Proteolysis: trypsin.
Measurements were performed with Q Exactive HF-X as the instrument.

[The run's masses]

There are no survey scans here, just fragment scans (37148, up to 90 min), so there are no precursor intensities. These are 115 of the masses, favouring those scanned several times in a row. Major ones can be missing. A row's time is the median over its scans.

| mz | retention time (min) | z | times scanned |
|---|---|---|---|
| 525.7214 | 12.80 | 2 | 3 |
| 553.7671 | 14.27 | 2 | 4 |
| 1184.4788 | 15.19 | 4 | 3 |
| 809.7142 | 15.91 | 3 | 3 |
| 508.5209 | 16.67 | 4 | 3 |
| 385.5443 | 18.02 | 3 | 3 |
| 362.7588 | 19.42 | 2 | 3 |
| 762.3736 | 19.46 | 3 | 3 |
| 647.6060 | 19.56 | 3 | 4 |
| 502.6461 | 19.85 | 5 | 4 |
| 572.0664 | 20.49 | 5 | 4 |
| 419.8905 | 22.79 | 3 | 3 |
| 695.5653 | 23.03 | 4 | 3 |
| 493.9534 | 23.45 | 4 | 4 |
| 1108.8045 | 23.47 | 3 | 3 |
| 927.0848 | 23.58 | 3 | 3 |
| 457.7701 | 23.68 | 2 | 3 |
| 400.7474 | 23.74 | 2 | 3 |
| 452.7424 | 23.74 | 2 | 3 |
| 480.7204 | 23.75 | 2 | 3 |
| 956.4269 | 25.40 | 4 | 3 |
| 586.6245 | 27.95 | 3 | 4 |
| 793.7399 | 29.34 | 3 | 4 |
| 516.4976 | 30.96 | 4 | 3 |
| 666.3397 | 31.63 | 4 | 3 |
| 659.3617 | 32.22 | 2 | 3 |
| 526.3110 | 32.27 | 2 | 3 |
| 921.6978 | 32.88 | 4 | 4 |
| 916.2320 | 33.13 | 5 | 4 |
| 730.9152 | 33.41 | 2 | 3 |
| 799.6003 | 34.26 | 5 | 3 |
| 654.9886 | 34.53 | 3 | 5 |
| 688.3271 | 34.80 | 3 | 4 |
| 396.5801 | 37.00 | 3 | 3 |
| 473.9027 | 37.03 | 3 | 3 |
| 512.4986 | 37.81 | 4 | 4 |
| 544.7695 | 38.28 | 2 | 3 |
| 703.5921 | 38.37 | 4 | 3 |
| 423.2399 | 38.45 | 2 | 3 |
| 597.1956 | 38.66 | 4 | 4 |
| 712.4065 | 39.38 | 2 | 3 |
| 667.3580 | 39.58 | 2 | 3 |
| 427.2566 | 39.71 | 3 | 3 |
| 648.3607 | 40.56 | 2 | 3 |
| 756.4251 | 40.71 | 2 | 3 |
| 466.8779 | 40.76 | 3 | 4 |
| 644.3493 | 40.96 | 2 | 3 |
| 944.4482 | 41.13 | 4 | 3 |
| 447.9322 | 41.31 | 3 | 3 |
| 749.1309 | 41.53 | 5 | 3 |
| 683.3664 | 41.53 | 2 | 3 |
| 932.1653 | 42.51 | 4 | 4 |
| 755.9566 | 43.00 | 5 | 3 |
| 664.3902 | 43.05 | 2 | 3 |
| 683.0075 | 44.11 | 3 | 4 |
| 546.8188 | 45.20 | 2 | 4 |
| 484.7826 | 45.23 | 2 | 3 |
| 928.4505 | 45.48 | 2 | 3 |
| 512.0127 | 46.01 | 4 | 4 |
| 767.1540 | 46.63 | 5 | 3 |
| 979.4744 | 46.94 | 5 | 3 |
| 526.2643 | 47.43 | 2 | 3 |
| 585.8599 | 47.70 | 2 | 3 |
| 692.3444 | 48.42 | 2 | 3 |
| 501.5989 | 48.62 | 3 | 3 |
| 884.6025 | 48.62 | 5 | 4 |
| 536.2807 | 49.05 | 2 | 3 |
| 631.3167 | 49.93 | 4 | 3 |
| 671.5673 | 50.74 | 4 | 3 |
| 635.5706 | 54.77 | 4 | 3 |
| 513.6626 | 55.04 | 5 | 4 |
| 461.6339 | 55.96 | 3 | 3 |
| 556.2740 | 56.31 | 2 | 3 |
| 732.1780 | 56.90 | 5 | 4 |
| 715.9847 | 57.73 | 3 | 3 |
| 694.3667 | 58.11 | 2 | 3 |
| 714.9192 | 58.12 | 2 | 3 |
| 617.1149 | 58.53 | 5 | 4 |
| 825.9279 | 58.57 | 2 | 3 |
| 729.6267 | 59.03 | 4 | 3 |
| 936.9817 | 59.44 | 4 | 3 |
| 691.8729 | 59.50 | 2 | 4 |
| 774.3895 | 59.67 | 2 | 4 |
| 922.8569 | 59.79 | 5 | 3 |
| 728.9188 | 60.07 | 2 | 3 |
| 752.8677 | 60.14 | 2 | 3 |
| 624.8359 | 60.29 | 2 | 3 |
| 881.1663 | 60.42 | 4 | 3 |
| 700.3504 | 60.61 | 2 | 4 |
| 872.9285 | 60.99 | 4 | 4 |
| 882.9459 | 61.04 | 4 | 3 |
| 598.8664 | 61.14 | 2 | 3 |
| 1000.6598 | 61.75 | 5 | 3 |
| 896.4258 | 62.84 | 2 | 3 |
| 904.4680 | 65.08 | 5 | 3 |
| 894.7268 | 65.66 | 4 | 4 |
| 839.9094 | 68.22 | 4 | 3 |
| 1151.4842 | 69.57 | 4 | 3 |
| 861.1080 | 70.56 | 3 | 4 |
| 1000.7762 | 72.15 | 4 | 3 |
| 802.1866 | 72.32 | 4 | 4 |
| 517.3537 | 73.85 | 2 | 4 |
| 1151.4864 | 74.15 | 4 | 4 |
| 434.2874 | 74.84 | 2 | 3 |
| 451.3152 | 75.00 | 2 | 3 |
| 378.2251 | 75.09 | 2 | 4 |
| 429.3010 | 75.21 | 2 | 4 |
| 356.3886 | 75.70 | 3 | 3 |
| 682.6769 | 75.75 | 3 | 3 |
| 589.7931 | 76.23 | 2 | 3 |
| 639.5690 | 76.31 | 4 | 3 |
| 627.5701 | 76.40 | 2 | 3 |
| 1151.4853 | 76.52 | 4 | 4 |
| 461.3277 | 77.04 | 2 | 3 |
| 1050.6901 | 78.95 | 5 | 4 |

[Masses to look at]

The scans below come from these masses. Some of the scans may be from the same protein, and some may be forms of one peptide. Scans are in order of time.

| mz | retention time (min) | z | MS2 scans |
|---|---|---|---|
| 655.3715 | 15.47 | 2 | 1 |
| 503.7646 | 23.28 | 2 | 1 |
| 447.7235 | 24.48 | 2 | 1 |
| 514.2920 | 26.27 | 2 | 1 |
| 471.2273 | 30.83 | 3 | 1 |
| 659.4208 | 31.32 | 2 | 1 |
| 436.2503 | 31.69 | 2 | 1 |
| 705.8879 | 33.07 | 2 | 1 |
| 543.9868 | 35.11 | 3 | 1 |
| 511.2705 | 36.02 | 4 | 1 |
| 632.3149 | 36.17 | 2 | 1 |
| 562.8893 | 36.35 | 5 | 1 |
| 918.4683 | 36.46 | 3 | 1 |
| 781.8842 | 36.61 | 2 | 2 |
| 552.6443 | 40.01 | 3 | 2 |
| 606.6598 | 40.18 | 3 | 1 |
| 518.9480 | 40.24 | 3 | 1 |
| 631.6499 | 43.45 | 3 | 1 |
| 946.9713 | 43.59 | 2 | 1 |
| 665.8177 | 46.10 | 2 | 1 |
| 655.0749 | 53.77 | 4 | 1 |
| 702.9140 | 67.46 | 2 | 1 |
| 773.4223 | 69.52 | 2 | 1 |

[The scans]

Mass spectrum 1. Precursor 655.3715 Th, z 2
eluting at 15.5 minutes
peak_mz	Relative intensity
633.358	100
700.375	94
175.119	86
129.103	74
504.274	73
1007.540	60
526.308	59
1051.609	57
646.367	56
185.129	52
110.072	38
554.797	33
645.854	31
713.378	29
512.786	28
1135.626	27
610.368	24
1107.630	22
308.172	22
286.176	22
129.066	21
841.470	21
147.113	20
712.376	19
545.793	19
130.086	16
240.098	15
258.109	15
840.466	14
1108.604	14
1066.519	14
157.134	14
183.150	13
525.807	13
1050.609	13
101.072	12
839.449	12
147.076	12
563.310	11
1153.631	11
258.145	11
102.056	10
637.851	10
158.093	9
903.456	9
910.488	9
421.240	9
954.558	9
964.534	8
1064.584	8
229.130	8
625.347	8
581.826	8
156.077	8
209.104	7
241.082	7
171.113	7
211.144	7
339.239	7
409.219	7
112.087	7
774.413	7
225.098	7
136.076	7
Interpretation: LATPARPGATQAR
Confidence: good
Alternatives: none in contention
Explained peaks: imm Q 101.072 | imm R-NH3 112.087 | int GA 129.066 | a2 157.134 | y1-NH3 158.093 | y1 175.119 | b2 185.129 | y2-NH3 229.130 | b3 286.176 | y10-NH3++ 504.274 | y10++ 512.786 | y11-NH3++ 554.797 | y11++ 563.310 | b6 610.368 | parent-H2O++ 646.367 | y7 700.375 | y8-NH3 839.449 | y9-NH3 910.488 | y10-NH3 1007.540 | b11 1064.584 | a12 1107.630 | b12 1135.626

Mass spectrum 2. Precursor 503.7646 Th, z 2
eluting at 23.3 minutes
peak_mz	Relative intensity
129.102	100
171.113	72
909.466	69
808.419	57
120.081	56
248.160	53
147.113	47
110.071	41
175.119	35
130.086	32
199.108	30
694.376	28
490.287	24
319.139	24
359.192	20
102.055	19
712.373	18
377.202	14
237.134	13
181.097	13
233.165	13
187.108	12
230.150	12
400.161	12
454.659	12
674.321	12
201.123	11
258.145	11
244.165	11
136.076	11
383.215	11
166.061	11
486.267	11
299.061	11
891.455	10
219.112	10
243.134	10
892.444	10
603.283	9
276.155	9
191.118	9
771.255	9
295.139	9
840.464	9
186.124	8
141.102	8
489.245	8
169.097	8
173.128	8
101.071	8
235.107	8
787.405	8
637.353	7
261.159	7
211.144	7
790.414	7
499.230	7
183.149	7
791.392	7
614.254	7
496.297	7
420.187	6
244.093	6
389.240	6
Interpretation: PTNGFLETK
Confidence: firm
Alternatives: none in contention
Explained peaks: imm E 102.055 | imm F 120.081 | y1-H2O 129.102 | y1-NH3 130.086 | y1 147.113 | a2 171.113 | b2-H2O 181.097 | b2 199.108 | y2-H2O 230.150 | int FL-CO 233.165 | y4-NH3++ 237.134 | int LE 243.134 | y2 248.160 | int FL 261.159 | b3-H2O 295.139 | int NGF 319.139 | y3-H2O 359.192 | y3 377.202 | int TNGF 420.187 | y4 490.287 | b5-H2O 499.230 | y5 637.353 | y6 694.376 | y7-H2O 790.414 | y7-NH3 791.392 | y7 808.419 | y8-H2O 891.455 | y8-NH3 892.444 | y8 909.466

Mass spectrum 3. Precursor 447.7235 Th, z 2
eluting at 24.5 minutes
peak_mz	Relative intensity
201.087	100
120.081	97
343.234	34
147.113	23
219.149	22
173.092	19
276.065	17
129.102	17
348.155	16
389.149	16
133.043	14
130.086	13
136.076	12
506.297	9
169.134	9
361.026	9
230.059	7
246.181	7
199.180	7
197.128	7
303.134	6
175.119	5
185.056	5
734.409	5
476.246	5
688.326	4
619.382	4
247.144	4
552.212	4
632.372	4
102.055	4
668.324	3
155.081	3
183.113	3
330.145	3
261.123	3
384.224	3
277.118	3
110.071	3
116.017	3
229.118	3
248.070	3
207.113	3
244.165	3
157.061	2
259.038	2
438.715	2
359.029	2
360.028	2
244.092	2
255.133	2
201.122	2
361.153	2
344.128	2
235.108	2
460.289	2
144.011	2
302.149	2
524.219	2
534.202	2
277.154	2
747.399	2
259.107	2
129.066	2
Interpretation: C[Carbamidomethyl]DLYPVK
Confidence: firm
Alternatives: none in contention
Explained peaks: y1-H2O 129.102 | y1-NH3 130.086 | a1 133.043 | imm Y 136.076 | y1 147.113 | y2 246.181 | a2 248.070 | b2 276.065 | y3 343.234 | a3 361.153 | b3 389.149 | parent-H2O++ 438.715 | y4 506.297 | a4 524.219 | b4-H2O 534.202 | b4 552.212 | y5 619.382 | y6 734.409

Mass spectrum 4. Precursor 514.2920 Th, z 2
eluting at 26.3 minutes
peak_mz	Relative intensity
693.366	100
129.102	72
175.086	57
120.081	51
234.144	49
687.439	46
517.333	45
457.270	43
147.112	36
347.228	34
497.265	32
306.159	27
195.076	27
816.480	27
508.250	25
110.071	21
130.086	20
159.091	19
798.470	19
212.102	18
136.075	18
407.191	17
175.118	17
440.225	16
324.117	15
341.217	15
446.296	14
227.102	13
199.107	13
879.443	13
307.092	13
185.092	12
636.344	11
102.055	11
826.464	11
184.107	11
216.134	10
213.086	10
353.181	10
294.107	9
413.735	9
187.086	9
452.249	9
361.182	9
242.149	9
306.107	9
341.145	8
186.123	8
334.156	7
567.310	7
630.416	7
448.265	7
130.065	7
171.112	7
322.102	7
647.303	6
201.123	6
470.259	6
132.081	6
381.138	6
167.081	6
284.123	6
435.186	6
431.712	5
Interpretation: NPEGIAVISK
Confidence: firm
Alternatives: none in contention
Explained peaks: imm E 102.055 | y1-H2O 129.102 | y1-NH3 130.086 | y1 147.112 | a2 184.107 | b2-NH3 195.076 | b2 212.102 | y2-H2O 216.134 | y2 234.144 | int GIA 242.149 | int PEG 284.123 | b3-NH3 324.117 | b3 341.145 | int GIAV 341.217 | y3 347.228 | b4-NH3 381.138 | y4 446.296 | y9-H2O++ 448.265 | y9++ 457.270 | y5 517.333 | int PEGIAV 567.310 | y6 630.416 | y7 687.439 | y8-H2O 798.470 | y8 816.480

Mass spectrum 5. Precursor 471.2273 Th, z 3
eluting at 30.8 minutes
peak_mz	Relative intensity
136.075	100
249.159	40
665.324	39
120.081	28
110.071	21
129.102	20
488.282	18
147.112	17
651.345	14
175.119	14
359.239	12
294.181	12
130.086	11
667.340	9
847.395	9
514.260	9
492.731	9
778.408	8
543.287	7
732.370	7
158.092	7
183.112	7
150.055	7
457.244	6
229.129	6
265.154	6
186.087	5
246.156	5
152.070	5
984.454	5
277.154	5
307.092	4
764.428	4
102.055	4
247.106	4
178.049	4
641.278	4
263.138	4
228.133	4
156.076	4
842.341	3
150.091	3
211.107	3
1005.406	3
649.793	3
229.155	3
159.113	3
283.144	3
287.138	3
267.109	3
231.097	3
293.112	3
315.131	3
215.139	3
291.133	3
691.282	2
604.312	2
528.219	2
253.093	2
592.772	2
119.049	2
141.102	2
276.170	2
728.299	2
Interpretation: LNAEHDGAFYFK
Confidence: firm
Alternatives: none in contention
Explained peaks: imm E 102.055 | imm H 110.071 | imm F 120.081 | y1-H2O 129.102 | y1-NH3 130.086 | imm Y 136.075 | y1 147.112 | int NA-CO 158.092 | int NA 186.087 | b2-NH3 211.107 | b2 228.133 | int HD 253.093 | int EH 267.109 | y2-H2O 276.170 | y2-NH3 277.154 | y2 294.181 | int NAE 315.131 | y3 457.244 | y8++ 492.731 | y10++ 592.772 | y4 604.312 | y11-NH3++ 641.278 | y11++ 649.793 | y6 732.370 | y7 847.395 | y8 984.454

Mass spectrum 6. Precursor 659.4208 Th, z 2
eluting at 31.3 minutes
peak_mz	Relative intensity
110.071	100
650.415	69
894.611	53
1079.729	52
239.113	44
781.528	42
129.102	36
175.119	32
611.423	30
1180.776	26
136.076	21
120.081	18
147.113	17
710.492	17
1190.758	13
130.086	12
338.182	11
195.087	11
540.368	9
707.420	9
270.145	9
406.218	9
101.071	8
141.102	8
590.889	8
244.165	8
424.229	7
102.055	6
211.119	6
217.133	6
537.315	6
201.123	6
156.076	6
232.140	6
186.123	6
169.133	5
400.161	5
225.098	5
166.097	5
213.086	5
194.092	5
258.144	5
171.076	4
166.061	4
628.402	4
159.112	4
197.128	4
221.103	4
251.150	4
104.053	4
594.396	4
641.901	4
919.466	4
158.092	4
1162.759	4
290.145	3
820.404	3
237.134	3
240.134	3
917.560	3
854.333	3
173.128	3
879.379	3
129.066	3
Interpretation: HTK[Carbamidomethyl]LAVPIILR
Confidence: good
Alternatives: none in contention
Explained peaks: imm H 110.071 | y1-NH3 158.092 | int VP-CO 169.133 | y1 175.119 | int VP 197.128 | a2 211.119 | b2-H2O 221.103 | b2 239.113 | b3-H2O 406.218 | b3 424.229 | b4 537.315 | y9++ 540.368 | y10++ 590.889 | y5-NH3 594.396 | y5 611.423 | parent-H2O++ 650.415 | b6 707.420 | y6 710.492 | y7 781.528 | y8 894.611 | b8 917.560 | y9 1079.729 | y10-H2O 1162.759 | y10 1180.776

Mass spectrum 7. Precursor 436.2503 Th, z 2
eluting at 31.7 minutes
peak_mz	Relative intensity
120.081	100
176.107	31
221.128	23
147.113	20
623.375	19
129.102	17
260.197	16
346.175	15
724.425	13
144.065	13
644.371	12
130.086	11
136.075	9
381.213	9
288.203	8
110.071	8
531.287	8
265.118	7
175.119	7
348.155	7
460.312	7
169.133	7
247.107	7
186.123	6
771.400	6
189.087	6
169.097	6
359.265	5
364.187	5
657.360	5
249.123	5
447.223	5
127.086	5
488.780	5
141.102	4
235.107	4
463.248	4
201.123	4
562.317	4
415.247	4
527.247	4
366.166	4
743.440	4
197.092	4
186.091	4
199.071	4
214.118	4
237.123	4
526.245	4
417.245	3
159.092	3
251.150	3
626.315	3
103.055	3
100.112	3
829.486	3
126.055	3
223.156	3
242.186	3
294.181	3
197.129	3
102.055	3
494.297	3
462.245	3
Interpretation: FTYTVLK
Confidence: firm
Alternatives: none in contention
Explained peaks: imm F 120.081 | y1-H2O 129.102 | y1-NH3 130.086 | imm Y 136.075 | y1 147.113 | int TV 201.123 | a2 221.128 | int TY-CO 237.123 | y2-H2O 242.186 | int TY-H2O 247.107 | b2 249.123 | y2 260.197 | int TY 265.118 | int YTV-H2O 346.175 | int TYT-H2O 348.155 | y3 359.265 | int YTV 364.187 | int TYT 366.166 | y4 460.312 | y5 623.375 | y6 724.425

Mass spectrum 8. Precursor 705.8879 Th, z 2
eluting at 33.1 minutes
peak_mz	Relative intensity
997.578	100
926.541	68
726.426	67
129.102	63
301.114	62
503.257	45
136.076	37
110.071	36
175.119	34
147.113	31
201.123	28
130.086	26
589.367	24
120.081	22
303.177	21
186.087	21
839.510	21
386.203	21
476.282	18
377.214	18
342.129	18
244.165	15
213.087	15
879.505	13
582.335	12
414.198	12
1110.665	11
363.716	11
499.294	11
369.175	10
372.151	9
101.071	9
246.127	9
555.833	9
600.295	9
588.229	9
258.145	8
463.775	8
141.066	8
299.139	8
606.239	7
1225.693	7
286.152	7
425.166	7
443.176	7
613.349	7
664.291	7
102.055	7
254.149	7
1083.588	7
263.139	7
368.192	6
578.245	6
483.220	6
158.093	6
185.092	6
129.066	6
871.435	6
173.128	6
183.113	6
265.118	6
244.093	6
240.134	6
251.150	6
Interpretation: GGADIASIHLVTTR
Confidence: firm
Alternatives: none in contention
Explained peaks: int GA-CO 101.071 | imm H 110.071 | int GA 129.066 | a3 158.093 | int SI-CO 173.128 | y1 175.119 | int SI-H2O 183.113 | b3 186.087 | int SI 201.123 | int GAD 244.093 | int IH 251.150 | b4 301.114 | y3 377.214 | a5 386.203 | b5 414.198 | y8++ 463.775 | y4 476.282 | y9++ 499.294 | y10++ 555.833 | y5 589.367 | y11++ 613.349 | y6 726.426 | y7 839.510 | y8 926.541 | y9 997.578 | y10 1110.665 | y11 1225.693

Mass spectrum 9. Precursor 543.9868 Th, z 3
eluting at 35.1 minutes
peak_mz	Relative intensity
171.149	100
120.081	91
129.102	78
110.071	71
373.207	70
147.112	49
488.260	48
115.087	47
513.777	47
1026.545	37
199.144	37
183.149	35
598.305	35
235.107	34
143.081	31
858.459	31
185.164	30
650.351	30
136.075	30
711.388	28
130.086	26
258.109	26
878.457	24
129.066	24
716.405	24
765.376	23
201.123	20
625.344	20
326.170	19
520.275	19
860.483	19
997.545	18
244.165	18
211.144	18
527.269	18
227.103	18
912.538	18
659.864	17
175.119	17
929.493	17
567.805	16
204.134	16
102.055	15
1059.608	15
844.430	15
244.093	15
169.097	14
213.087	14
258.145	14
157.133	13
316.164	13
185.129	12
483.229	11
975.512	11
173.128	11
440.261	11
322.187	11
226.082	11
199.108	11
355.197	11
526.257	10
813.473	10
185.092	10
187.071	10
Interpretation: VVIALHHGLAVFPEK
Confidence: firm
Alternatives: none in contention
Explained peaks: imm E 102.055 | imm H 110.071 | imm F 120.081 | y1-H2O 129.102 | y1-NH3 130.086 | y1 147.112 | a2 171.149 | b2 199.144 | y2-H2O 258.145 | int ALH 322.187 | y3-H2O 355.197 | y3 373.207 | y4 520.275 | y10++ 567.805 | y12++ 659.864 | y13++ 716.405 | y8 860.483 | y9 997.545

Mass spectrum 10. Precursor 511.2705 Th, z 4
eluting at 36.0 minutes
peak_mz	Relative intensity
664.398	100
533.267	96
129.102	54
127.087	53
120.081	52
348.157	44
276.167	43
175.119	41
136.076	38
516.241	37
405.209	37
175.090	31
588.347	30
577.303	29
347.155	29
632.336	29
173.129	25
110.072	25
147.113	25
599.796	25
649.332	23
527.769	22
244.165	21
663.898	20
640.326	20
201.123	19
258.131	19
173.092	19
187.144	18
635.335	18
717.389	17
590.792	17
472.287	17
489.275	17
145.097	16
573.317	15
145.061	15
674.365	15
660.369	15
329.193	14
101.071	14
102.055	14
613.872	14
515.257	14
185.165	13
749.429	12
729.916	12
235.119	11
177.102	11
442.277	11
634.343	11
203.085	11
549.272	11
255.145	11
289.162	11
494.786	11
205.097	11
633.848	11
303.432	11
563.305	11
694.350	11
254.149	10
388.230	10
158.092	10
Interpretation: GSPSQDKHLFTVLVQETR
Confidence: firm
Alternatives: none in contention
Explained peaks: imm Q 101.071 | imm E 102.055 | imm H 110.072 | imm F 120.081 | b2 145.061 | y1-NH3 158.092 | y1 175.119 | y4-H2O++ 258.131 | y2 276.167 | y3 405.209 | y4-H2O 515.257 | y4-NH3 516.241 | y4 533.267 | b10++ 549.272 | b11-H2O++ 590.792 | b11++ 599.796 | y5 632.336 | b12-H2O++ 640.326 | b12++ 649.332
Likely also present: EAFTMIGPR, 2+, precursor 511.26. Ions: y3 329.193 | b3 348.157 | y4 442.277 | y5 573.317 | y6 674.365

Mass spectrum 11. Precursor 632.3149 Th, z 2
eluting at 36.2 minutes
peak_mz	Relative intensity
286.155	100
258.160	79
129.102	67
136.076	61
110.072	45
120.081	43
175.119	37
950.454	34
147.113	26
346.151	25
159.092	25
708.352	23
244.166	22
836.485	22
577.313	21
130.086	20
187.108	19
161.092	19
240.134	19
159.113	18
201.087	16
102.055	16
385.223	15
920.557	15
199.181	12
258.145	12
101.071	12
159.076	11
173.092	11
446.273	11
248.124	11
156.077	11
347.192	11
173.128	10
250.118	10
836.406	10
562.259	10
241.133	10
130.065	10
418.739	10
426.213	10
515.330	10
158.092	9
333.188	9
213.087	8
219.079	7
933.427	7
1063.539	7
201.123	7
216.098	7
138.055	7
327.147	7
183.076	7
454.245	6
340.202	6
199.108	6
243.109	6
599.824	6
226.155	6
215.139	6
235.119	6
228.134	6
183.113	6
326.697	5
Interpretation: EAINQMMLSAR
Confidence: firm
Alternatives: none in contention
Explained peaks: imm Q 101.071 | a1 102.055 | y1-NH3 158.092 | a2 173.092 | y1 175.119 | b2-H2O 183.076 | b2 201.087 | y3 333.188 | y4 446.273 | y5 577.313 | y6 708.352 | y7 836.406 | y8-NH3 933.427 | y8 950.454 | y9 1063.539

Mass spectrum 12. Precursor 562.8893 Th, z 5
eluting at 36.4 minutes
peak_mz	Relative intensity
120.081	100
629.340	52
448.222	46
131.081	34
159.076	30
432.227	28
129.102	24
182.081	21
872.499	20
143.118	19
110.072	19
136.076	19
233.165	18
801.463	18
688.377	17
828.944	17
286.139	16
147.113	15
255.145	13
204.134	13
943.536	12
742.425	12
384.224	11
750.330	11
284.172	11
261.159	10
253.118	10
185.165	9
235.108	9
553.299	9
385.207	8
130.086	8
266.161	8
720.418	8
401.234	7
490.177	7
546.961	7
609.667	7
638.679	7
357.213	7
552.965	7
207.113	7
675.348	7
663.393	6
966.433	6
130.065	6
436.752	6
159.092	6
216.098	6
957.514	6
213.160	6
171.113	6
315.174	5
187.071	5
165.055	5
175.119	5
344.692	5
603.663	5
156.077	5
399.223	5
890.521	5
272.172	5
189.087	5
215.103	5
Interpretation: IFTSDADFSGITDDHK[Carbamidomethyl]LAVSHVIHK
Confidence: speculative
Alternatives: IFTSDADFSGITDDH[Carbamidomethyl]KLAVSHVIHK - speculative
These differ only in where the modification sits.
Explained peaks (first sequence): imm H 110.072 | imm F 120.081 | y1-H2O 129.102 | y1-NH3 130.086 | y1 147.113 | a2 233.165 | b2 261.159 | y2-H2O 266.161 | y2 284.172 | y14+++ 552.965 | y14+++ isotope 553.299 | y16+++ 609.667 | y17+++ 638.679 | y11++ 663.393 | y6 720.418 | b7 750.330 | y14++ 828.944 | y8 890.521 | y17++ 957.514

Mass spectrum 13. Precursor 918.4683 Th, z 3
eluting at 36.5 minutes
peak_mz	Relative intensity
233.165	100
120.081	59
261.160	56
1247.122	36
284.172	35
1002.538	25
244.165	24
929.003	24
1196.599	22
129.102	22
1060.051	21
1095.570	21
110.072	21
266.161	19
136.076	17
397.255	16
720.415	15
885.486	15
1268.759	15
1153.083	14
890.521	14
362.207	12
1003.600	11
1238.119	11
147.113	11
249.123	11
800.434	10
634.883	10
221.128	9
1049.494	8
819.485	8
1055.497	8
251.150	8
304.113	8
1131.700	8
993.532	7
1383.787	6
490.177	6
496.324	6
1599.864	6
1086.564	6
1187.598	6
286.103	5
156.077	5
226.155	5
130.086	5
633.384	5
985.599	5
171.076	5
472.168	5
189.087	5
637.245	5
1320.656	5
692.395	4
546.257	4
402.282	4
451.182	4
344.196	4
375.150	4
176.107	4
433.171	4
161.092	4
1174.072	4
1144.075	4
Interpretation: IFTSDADFSGITDDHKLAVSHVIHK
Confidence: firm
Alternatives: none in contention
Explained peaks: imm H 110.072 | imm F 120.081 | y1-H2O 129.102 | y1-NH3 130.086 | y1 147.113 | int TS-CO 161.092 | int TS-H2O 171.076 | int TS 189.087 | int FT-CO 221.128 | a2 233.165 | int FT 249.123 | int IH 251.150 | b2 261.160 | y2-H2O 266.161 | y2 284.172 | int TSD-H2O 286.103 | int TSD 304.113 | b3-H2O 344.196 | b3 362.207 | int TSDA 375.150 | y3 397.255 | int FTSD 451.182 | y4 496.324 | b5-H2O 546.257 | y5 633.384 | y11++ 634.883 | y12++ 692.395 | y6 720.415 | y14++ 800.434 | y7 819.485 | y16++ 885.486 | y8 890.521 | y17++ 929.003 | y9-H2O 985.599 | y18-H2O++ 993.532 | y18++ 1002.538 | y9 1003.600 | y19++ 1060.051 | y20-H2O++ 1086.564 | y20++ 1095.570 | y10 1131.700 | y21-H2O++ 1144.075 | y21++ 1153.083 | y22-H2O++ 1187.598 | y22++ 1196.599 | y23-H2O++ 1238.119 | y23++ 1247.122 | y11 1268.759 | y24++ 1320.656 | y12 1383.787 | y14 1599.864

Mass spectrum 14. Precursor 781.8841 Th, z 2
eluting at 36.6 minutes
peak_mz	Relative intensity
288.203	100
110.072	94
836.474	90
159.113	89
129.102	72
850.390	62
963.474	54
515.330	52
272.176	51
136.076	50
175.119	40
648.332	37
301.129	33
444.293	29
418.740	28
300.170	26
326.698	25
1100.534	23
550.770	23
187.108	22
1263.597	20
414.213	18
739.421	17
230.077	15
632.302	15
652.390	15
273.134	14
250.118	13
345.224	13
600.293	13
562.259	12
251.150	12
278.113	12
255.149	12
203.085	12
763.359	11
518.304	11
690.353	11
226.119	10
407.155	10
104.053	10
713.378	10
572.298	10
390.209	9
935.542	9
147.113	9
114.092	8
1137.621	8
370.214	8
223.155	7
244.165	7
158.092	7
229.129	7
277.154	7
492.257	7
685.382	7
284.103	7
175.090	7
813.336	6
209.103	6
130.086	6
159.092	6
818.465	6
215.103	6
Interpretation: WIYHLSDGSTDLR
Confidence: firm
Alternatives: none in contention
Explained peaks: imm H 110.072 | imm Y 136.076 | y1-NH3 158.092 | imm W 159.092 | y1 175.119 | int HL-CO 223.155 | int HL 251.150 | a2 272.176 | int YH-CO 273.134 | int IY 277.154 | y2 288.203 | b2 300.170 | int YH 301.129 | int IYH 414.213 | y10++ 550.770 | a4 572.298 | b4 600.293 | y11++ 632.302 | y6 648.332 | a5 685.382 | b5 713.378 | y7 763.359 | y8 850.390 | y9 963.474 | y10 1100.534 | y11 1263.597

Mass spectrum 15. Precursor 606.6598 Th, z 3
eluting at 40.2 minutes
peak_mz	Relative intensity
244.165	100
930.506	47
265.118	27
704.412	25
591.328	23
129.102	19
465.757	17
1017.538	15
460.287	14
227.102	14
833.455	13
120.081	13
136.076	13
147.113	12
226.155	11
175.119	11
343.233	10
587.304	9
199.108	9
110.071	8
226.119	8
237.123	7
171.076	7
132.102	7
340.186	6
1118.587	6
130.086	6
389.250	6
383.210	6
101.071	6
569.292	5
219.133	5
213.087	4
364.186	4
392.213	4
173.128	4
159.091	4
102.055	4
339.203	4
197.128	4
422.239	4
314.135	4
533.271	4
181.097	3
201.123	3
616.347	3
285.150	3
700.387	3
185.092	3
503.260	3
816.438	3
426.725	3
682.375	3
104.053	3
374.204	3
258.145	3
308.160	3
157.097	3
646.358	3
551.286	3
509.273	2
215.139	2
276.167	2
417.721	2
Interpretation: K[Hex]APQLTSPELMALTR
Confidence: good
Alternatives: none in contention
Explained peaks: imm Q 101.071 | imm E 102.055 | imm M 104.053 | y1 175.119 | y2 276.167 | b4-H2O++ 285.150 | int SPE 314.135 | int PQL 339.203 | int PEL 340.186 | y3 389.250 | b6-H2O++ 392.213 | y4 460.287 | y8++ 465.757 | y9++ 509.273 | y10-NH3++ 551.286 | b4-H2O 569.292 | b4 587.304 | y5 591.328 | b5-H2O 682.375 | b5 700.387 | y6 704.412 | y7 833.455 | y8 930.506 | y9 1017.538 | y10 1118.587

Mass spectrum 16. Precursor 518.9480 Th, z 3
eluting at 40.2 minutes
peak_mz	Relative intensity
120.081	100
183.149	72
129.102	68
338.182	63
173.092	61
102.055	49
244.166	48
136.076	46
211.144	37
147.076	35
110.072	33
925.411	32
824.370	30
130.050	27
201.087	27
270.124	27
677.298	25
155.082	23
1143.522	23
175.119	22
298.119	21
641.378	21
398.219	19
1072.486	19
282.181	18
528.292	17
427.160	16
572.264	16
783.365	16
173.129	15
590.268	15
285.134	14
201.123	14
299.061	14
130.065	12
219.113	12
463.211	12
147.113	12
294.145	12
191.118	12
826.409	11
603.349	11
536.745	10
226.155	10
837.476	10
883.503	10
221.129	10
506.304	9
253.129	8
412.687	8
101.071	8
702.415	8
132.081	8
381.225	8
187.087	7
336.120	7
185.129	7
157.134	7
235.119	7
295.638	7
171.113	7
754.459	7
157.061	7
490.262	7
Interpretation: EWEVKEILFHPK
Confidence: firm
Alternatives: none in contention
Explained peaks: a1 102.055 | imm H 110.072 | imm F 120.081 | y1-H2O 129.102 | y1 147.113 | y3++ 191.118 | y2-H2O 226.155 | y2 244.166 | b2-H2O 298.119 | y3 381.225 | int LFH 398.219 | b3-H2O 427.160 | y8++ 506.304 | y4 528.292 | y5 641.378 | y6 754.459 | b6-H2O 783.365 | y7 883.503
Likely also present: AEPLAFTFSHDYR, 3+, precursor 518.58. Ions: y1 175.119 | b2 201.087 | y2 338.182 | y4 590.268 | y5 677.298 | y6 824.370 | y7 925.411 | y8 1072.486 | y9 1143.522

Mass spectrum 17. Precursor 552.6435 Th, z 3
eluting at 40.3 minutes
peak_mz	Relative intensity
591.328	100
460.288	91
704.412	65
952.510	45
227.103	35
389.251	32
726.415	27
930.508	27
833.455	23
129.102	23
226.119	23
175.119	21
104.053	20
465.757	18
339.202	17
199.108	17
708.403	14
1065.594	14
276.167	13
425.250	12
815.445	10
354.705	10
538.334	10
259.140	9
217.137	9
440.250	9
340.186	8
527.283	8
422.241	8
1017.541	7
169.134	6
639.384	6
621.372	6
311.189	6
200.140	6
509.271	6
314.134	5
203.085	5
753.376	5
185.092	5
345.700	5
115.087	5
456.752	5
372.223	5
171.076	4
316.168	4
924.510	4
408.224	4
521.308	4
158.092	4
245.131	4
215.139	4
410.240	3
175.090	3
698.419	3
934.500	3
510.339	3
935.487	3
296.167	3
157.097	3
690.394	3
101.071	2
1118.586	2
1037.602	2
Relative to scan 15, this peptide measures about 162.05 Da lighter. Recurring here: that scan's y5, y6, y7, y8, y8++, y9, y9++ and y10. Moved by the same mass: that scan's b4 to 425.250, b5 to 538.334.
Interpretation: KAPQLTSPELMALTR
Confidence: firm
Alternatives: none in contention
Explained peaks: imm Q 101.071 | imm M 104.053 | int SP-CO 157.097 | y1-NH3 158.092 | int MA-CO 175.090 | y1 175.119 | int SP 185.092 | int PE-CO 199.108 | b2 200.140 | int MA 203.085 | int LT 215.139 | int LM-CO 217.137 | int PQ 226.119 | int PE 227.103 | int LM 245.131 | y2-NH3 259.140 | y2 276.167 | y5++ 296.167 | b6-H2O++ 311.189 | int SPE 314.134 | int LMA 316.168 | int PQL 339.202 | int PEL 340.186 | b7-H2O++ 354.705 | y3-NH3 372.223 | y3 389.251 | b4-NH3 408.224 | int APQL 410.240 | b4 425.250 | int PQLT 440.250 | y8-H2O++ 456.752 | y4 460.288 | y8++ 465.757 | y9++ 509.271 | a5 510.339 | b5-NH3 521.308 | int PQLTS 527.283 | b5 538.334 | y5 591.328 | b6-H2O 621.372 | b6 639.384 | a7 698.419 | y6 704.412 | b7-H2O 708.403 | b7 726.415 | y7-H2O 815.445 | y7 833.455 | a9 924.510 | y8 930.508 | b9-H2O 934.500 | b9-NH3 935.487 | b9 952.510 | y9 1017.541 | a10 1037.602 | b10 1065.594 | y10 1118.586

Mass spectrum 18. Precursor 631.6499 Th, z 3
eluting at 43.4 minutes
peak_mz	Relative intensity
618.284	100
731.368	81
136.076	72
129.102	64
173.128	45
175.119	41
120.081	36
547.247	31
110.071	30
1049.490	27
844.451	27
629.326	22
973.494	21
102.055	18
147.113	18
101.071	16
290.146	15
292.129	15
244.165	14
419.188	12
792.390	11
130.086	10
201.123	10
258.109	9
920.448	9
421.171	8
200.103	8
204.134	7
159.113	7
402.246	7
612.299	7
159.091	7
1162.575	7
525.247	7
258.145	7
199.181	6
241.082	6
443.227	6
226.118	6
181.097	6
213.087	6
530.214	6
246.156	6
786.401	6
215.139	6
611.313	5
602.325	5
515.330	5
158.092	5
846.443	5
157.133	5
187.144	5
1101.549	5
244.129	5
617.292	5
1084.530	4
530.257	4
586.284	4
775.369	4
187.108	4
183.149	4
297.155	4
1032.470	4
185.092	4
Interpretation: DKAQSVYQELLAQEDR
Confidence: firm
Alternatives: none in contention
Explained peaks: imm Q 101.071 | imm E 102.055 | imm Y 136.076 | y1-NH3 158.092 | int SV-CO 159.113 | y1 175.119 | int SV 187.108 | int AQ 200.103 | b2-H2O 226.118 | b2 244.129 | int QE 258.109 | y2 290.146 | int YQ 292.129 | b3-H2O 297.155 | y3 419.188 | int YQE 421.171 | b4 443.227 | b9++ 525.247 | b5 530.257 | y4 547.247 | b6-H2O 611.313 | b6-NH3 612.299 | y5 618.284 | b6 629.326 | y6 731.368 | b7-NH3 775.369 | b7 792.390 | y7 844.451 | b8 920.448 | y8 973.494 | b9-NH3 1032.470 | b9 1049.490 | y9-NH3 1084.530 | y9 1101.549 | b10 1162.575

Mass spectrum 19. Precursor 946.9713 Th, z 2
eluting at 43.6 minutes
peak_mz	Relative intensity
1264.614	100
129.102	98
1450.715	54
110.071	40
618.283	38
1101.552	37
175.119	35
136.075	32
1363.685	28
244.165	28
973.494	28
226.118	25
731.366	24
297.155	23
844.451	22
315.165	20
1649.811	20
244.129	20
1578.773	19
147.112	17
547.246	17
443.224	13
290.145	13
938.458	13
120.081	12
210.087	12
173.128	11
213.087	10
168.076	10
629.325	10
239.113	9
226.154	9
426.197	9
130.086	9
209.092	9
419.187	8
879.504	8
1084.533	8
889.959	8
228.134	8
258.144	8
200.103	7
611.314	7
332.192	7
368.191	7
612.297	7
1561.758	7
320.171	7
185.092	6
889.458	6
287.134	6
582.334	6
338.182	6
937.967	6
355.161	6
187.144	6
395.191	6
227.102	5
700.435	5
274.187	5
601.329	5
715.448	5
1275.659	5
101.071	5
The same neutral mass as scan 18, at another charge and at about the same time. The peaks in common include that scan's y2, y3, y4, y5, y6, y7, y8 and y9.
Interpretation: DKAQSVYQELLAQEDR
Confidence: firm
Alternatives: none in contention
Explained peaks: imm Q 101.071 | imm Y 136.075 | y1 175.119 | int AQ 200.103 | b2-H2O 226.118 | b2-NH3 227.102 | b2 244.129 | int AQS 287.134 | y2 290.145 | b3-H2O 297.155 | b3 315.165 | y3 419.187 | b4-NH3 426.197 | b4 443.224 | y4 547.246 | a6 601.329 | b6-H2O 611.314 | b6-NH3 612.297 | y5 618.283 | b6 629.325 | y6 731.366 | y7 844.451 | y15++ 889.458 | y15++ isotope 889.959 | parent-H2O++ 937.967 | parent-NH3++ 938.458 | y8 973.494 | y9-NH3 1084.533 | y9 1101.552 | y10 1264.614 | b11 1275.659 | y11 1363.685 | y12 1450.715 | y13-NH3 1561.758 | y13 1578.773 | y14 1649.811

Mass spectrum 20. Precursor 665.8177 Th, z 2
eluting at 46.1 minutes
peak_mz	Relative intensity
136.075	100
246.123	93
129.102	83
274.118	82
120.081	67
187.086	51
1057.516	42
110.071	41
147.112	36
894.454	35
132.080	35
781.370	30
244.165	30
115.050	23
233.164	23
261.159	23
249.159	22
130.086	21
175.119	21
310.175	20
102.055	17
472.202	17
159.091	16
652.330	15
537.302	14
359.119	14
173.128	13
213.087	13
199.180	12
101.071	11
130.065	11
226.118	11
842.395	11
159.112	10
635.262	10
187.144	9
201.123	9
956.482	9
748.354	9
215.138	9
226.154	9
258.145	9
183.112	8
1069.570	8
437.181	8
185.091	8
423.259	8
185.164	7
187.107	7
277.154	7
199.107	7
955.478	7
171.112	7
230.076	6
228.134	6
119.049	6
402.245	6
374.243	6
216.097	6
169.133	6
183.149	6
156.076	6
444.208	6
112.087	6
Interpretation: SWYIEDNIYK
Confidence: firm
Alternatives: none in contention
Explained peaks: imm E 102.055 | y1-H2O 129.102 | y1-NH3 130.086 | imm Y 136.075 | y1 147.112 | imm W 159.091 | int NI 228.134 | int DN 230.076 | a2 246.123 | int YI-CO 249.159 | b2 274.118 | int YI 277.154 | y2 310.175 | int EDN 359.119 | y3 423.259 | b3 437.181 | int IEDN 472.202 | y4 537.302 | y5 652.330 | y6 781.370 | y7 894.454 | y8 1057.516

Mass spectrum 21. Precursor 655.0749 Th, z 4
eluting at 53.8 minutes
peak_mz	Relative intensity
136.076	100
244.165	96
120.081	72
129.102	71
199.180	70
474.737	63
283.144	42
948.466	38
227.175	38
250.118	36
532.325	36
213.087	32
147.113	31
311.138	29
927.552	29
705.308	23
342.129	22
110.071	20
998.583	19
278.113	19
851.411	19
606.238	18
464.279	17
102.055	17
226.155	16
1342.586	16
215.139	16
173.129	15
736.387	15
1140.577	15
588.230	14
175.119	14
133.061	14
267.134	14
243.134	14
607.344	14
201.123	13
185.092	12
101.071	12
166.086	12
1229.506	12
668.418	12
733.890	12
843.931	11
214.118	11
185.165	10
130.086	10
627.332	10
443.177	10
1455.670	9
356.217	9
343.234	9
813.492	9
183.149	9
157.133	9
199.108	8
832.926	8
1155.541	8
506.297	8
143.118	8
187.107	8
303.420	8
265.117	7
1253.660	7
Interpretation: WYFRNYGYGGVIQDDHIPFLR selected as M+1
Confidence: good
Alternatives: none in contention
Explained peaks: imm Q 101.071 | imm H 110.071 | imm F 120.081 | imm Y 136.076 | y1 175.119 | int GGV 214.118 | int GYG 278.113 | y4 532.325 | y10++ 627.332 | y13++ 733.890 | y15++ 843.931 | y9 1140.577 | y10 1253.660

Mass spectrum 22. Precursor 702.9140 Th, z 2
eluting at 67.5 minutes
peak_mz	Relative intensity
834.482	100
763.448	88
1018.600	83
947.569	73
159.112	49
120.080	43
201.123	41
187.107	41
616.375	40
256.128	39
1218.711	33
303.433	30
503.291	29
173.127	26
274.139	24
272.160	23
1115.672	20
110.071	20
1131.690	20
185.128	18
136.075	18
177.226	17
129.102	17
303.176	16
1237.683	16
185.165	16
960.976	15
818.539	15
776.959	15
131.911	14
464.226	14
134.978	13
Interpretation: SVSIALAFLSLGAR
Confidence: firm
Alternatives: none in contention
Explained peaks: imm F 120.080 | a2 159.112 | int SI-CO 173.127 | int IA 185.128 | b2 187.107 | int SI 201.123 | b3-H2O 256.128 | int SIA 272.160 | b3 274.139 | y3 303.176 | y5 503.291 | y6 616.375 | y7 763.448 | y8 834.482 | y9 947.569 | y10 1018.600 | y11 1131.690 | y12 1218.711

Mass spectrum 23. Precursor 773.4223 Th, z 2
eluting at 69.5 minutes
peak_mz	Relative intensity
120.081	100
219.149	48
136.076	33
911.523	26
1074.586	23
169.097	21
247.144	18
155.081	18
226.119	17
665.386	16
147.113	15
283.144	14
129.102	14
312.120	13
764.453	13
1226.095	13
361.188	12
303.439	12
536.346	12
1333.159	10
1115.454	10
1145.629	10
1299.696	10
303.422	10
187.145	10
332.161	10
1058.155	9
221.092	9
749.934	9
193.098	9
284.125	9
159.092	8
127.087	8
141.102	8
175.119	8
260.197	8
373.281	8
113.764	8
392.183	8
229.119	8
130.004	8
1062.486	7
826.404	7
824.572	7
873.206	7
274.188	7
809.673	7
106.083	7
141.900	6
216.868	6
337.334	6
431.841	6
Interpretation: VFGPAYFVEYLIK
Confidence: firm
Alternatives: none in contention
Explained peaks: imm F 120.081 | int GP-CO 127.087 | y1-H2O 129.102 | imm Y 136.076 | int PA-CO 141.102 | y1 147.113 | int GP 155.081 | int PA 169.097 | a2 219.149 | int GPA 226.119 | int VE 229.119 | b2 247.144 | y2 260.197 | int PAY 332.161 | y3 373.281 | int VEY 392.183 | y4 536.346 | y5 665.386 | y6 764.453 | y7 911.523 | y8 1074.586 | y9 1145.629 | y11 1299.696

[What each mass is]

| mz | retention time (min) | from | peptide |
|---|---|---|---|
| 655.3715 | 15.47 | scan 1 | LATPARPGATQAR |
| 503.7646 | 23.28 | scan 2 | PTNGFLETK |
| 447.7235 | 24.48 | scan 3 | C[Carbamidomethyl]DLYPVK |
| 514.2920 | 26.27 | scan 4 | NPEGIAVISK |
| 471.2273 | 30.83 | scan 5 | LNAEHDGAFYFK |
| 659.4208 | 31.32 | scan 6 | HTK[Carbamidomethyl]LAVPIILR |
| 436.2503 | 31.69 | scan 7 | FTYTVLK |
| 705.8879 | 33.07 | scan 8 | GGADIASIHLVTTR |
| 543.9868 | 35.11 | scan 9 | VVIALHHGLAVFPEK |
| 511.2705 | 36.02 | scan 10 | GSPSQDKHLFTVLVQETR |
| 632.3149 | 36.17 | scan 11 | EAINQMMLSAR |
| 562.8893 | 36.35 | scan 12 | IFTSDADFSGITDDHK[Carbamidomethyl]LAVSHVIHK (only a guess) |
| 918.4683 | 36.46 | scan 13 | IFTSDADFSGITDDHKLAVSHVIHK |
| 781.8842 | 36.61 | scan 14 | WIYHLSDGSTDLR |
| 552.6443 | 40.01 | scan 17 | KAPQLTSPELMALTR |
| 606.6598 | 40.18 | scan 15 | K[Hex]APQLTSPELMALTR |
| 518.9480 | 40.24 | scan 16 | EWEVKEILFHPK |
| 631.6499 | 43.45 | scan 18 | DKAQSVYQELLAQEDR |
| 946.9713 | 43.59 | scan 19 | DKAQSVYQELLAQEDR |
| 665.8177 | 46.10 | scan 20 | SWYIEDNIYK |
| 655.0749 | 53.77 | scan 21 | WYFRNYGYGGVIQDDHIPFLR selected as M+1 |
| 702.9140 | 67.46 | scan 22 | SVSIALAFLSLGAR |
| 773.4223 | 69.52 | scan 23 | VFGPAYFVEYLIK |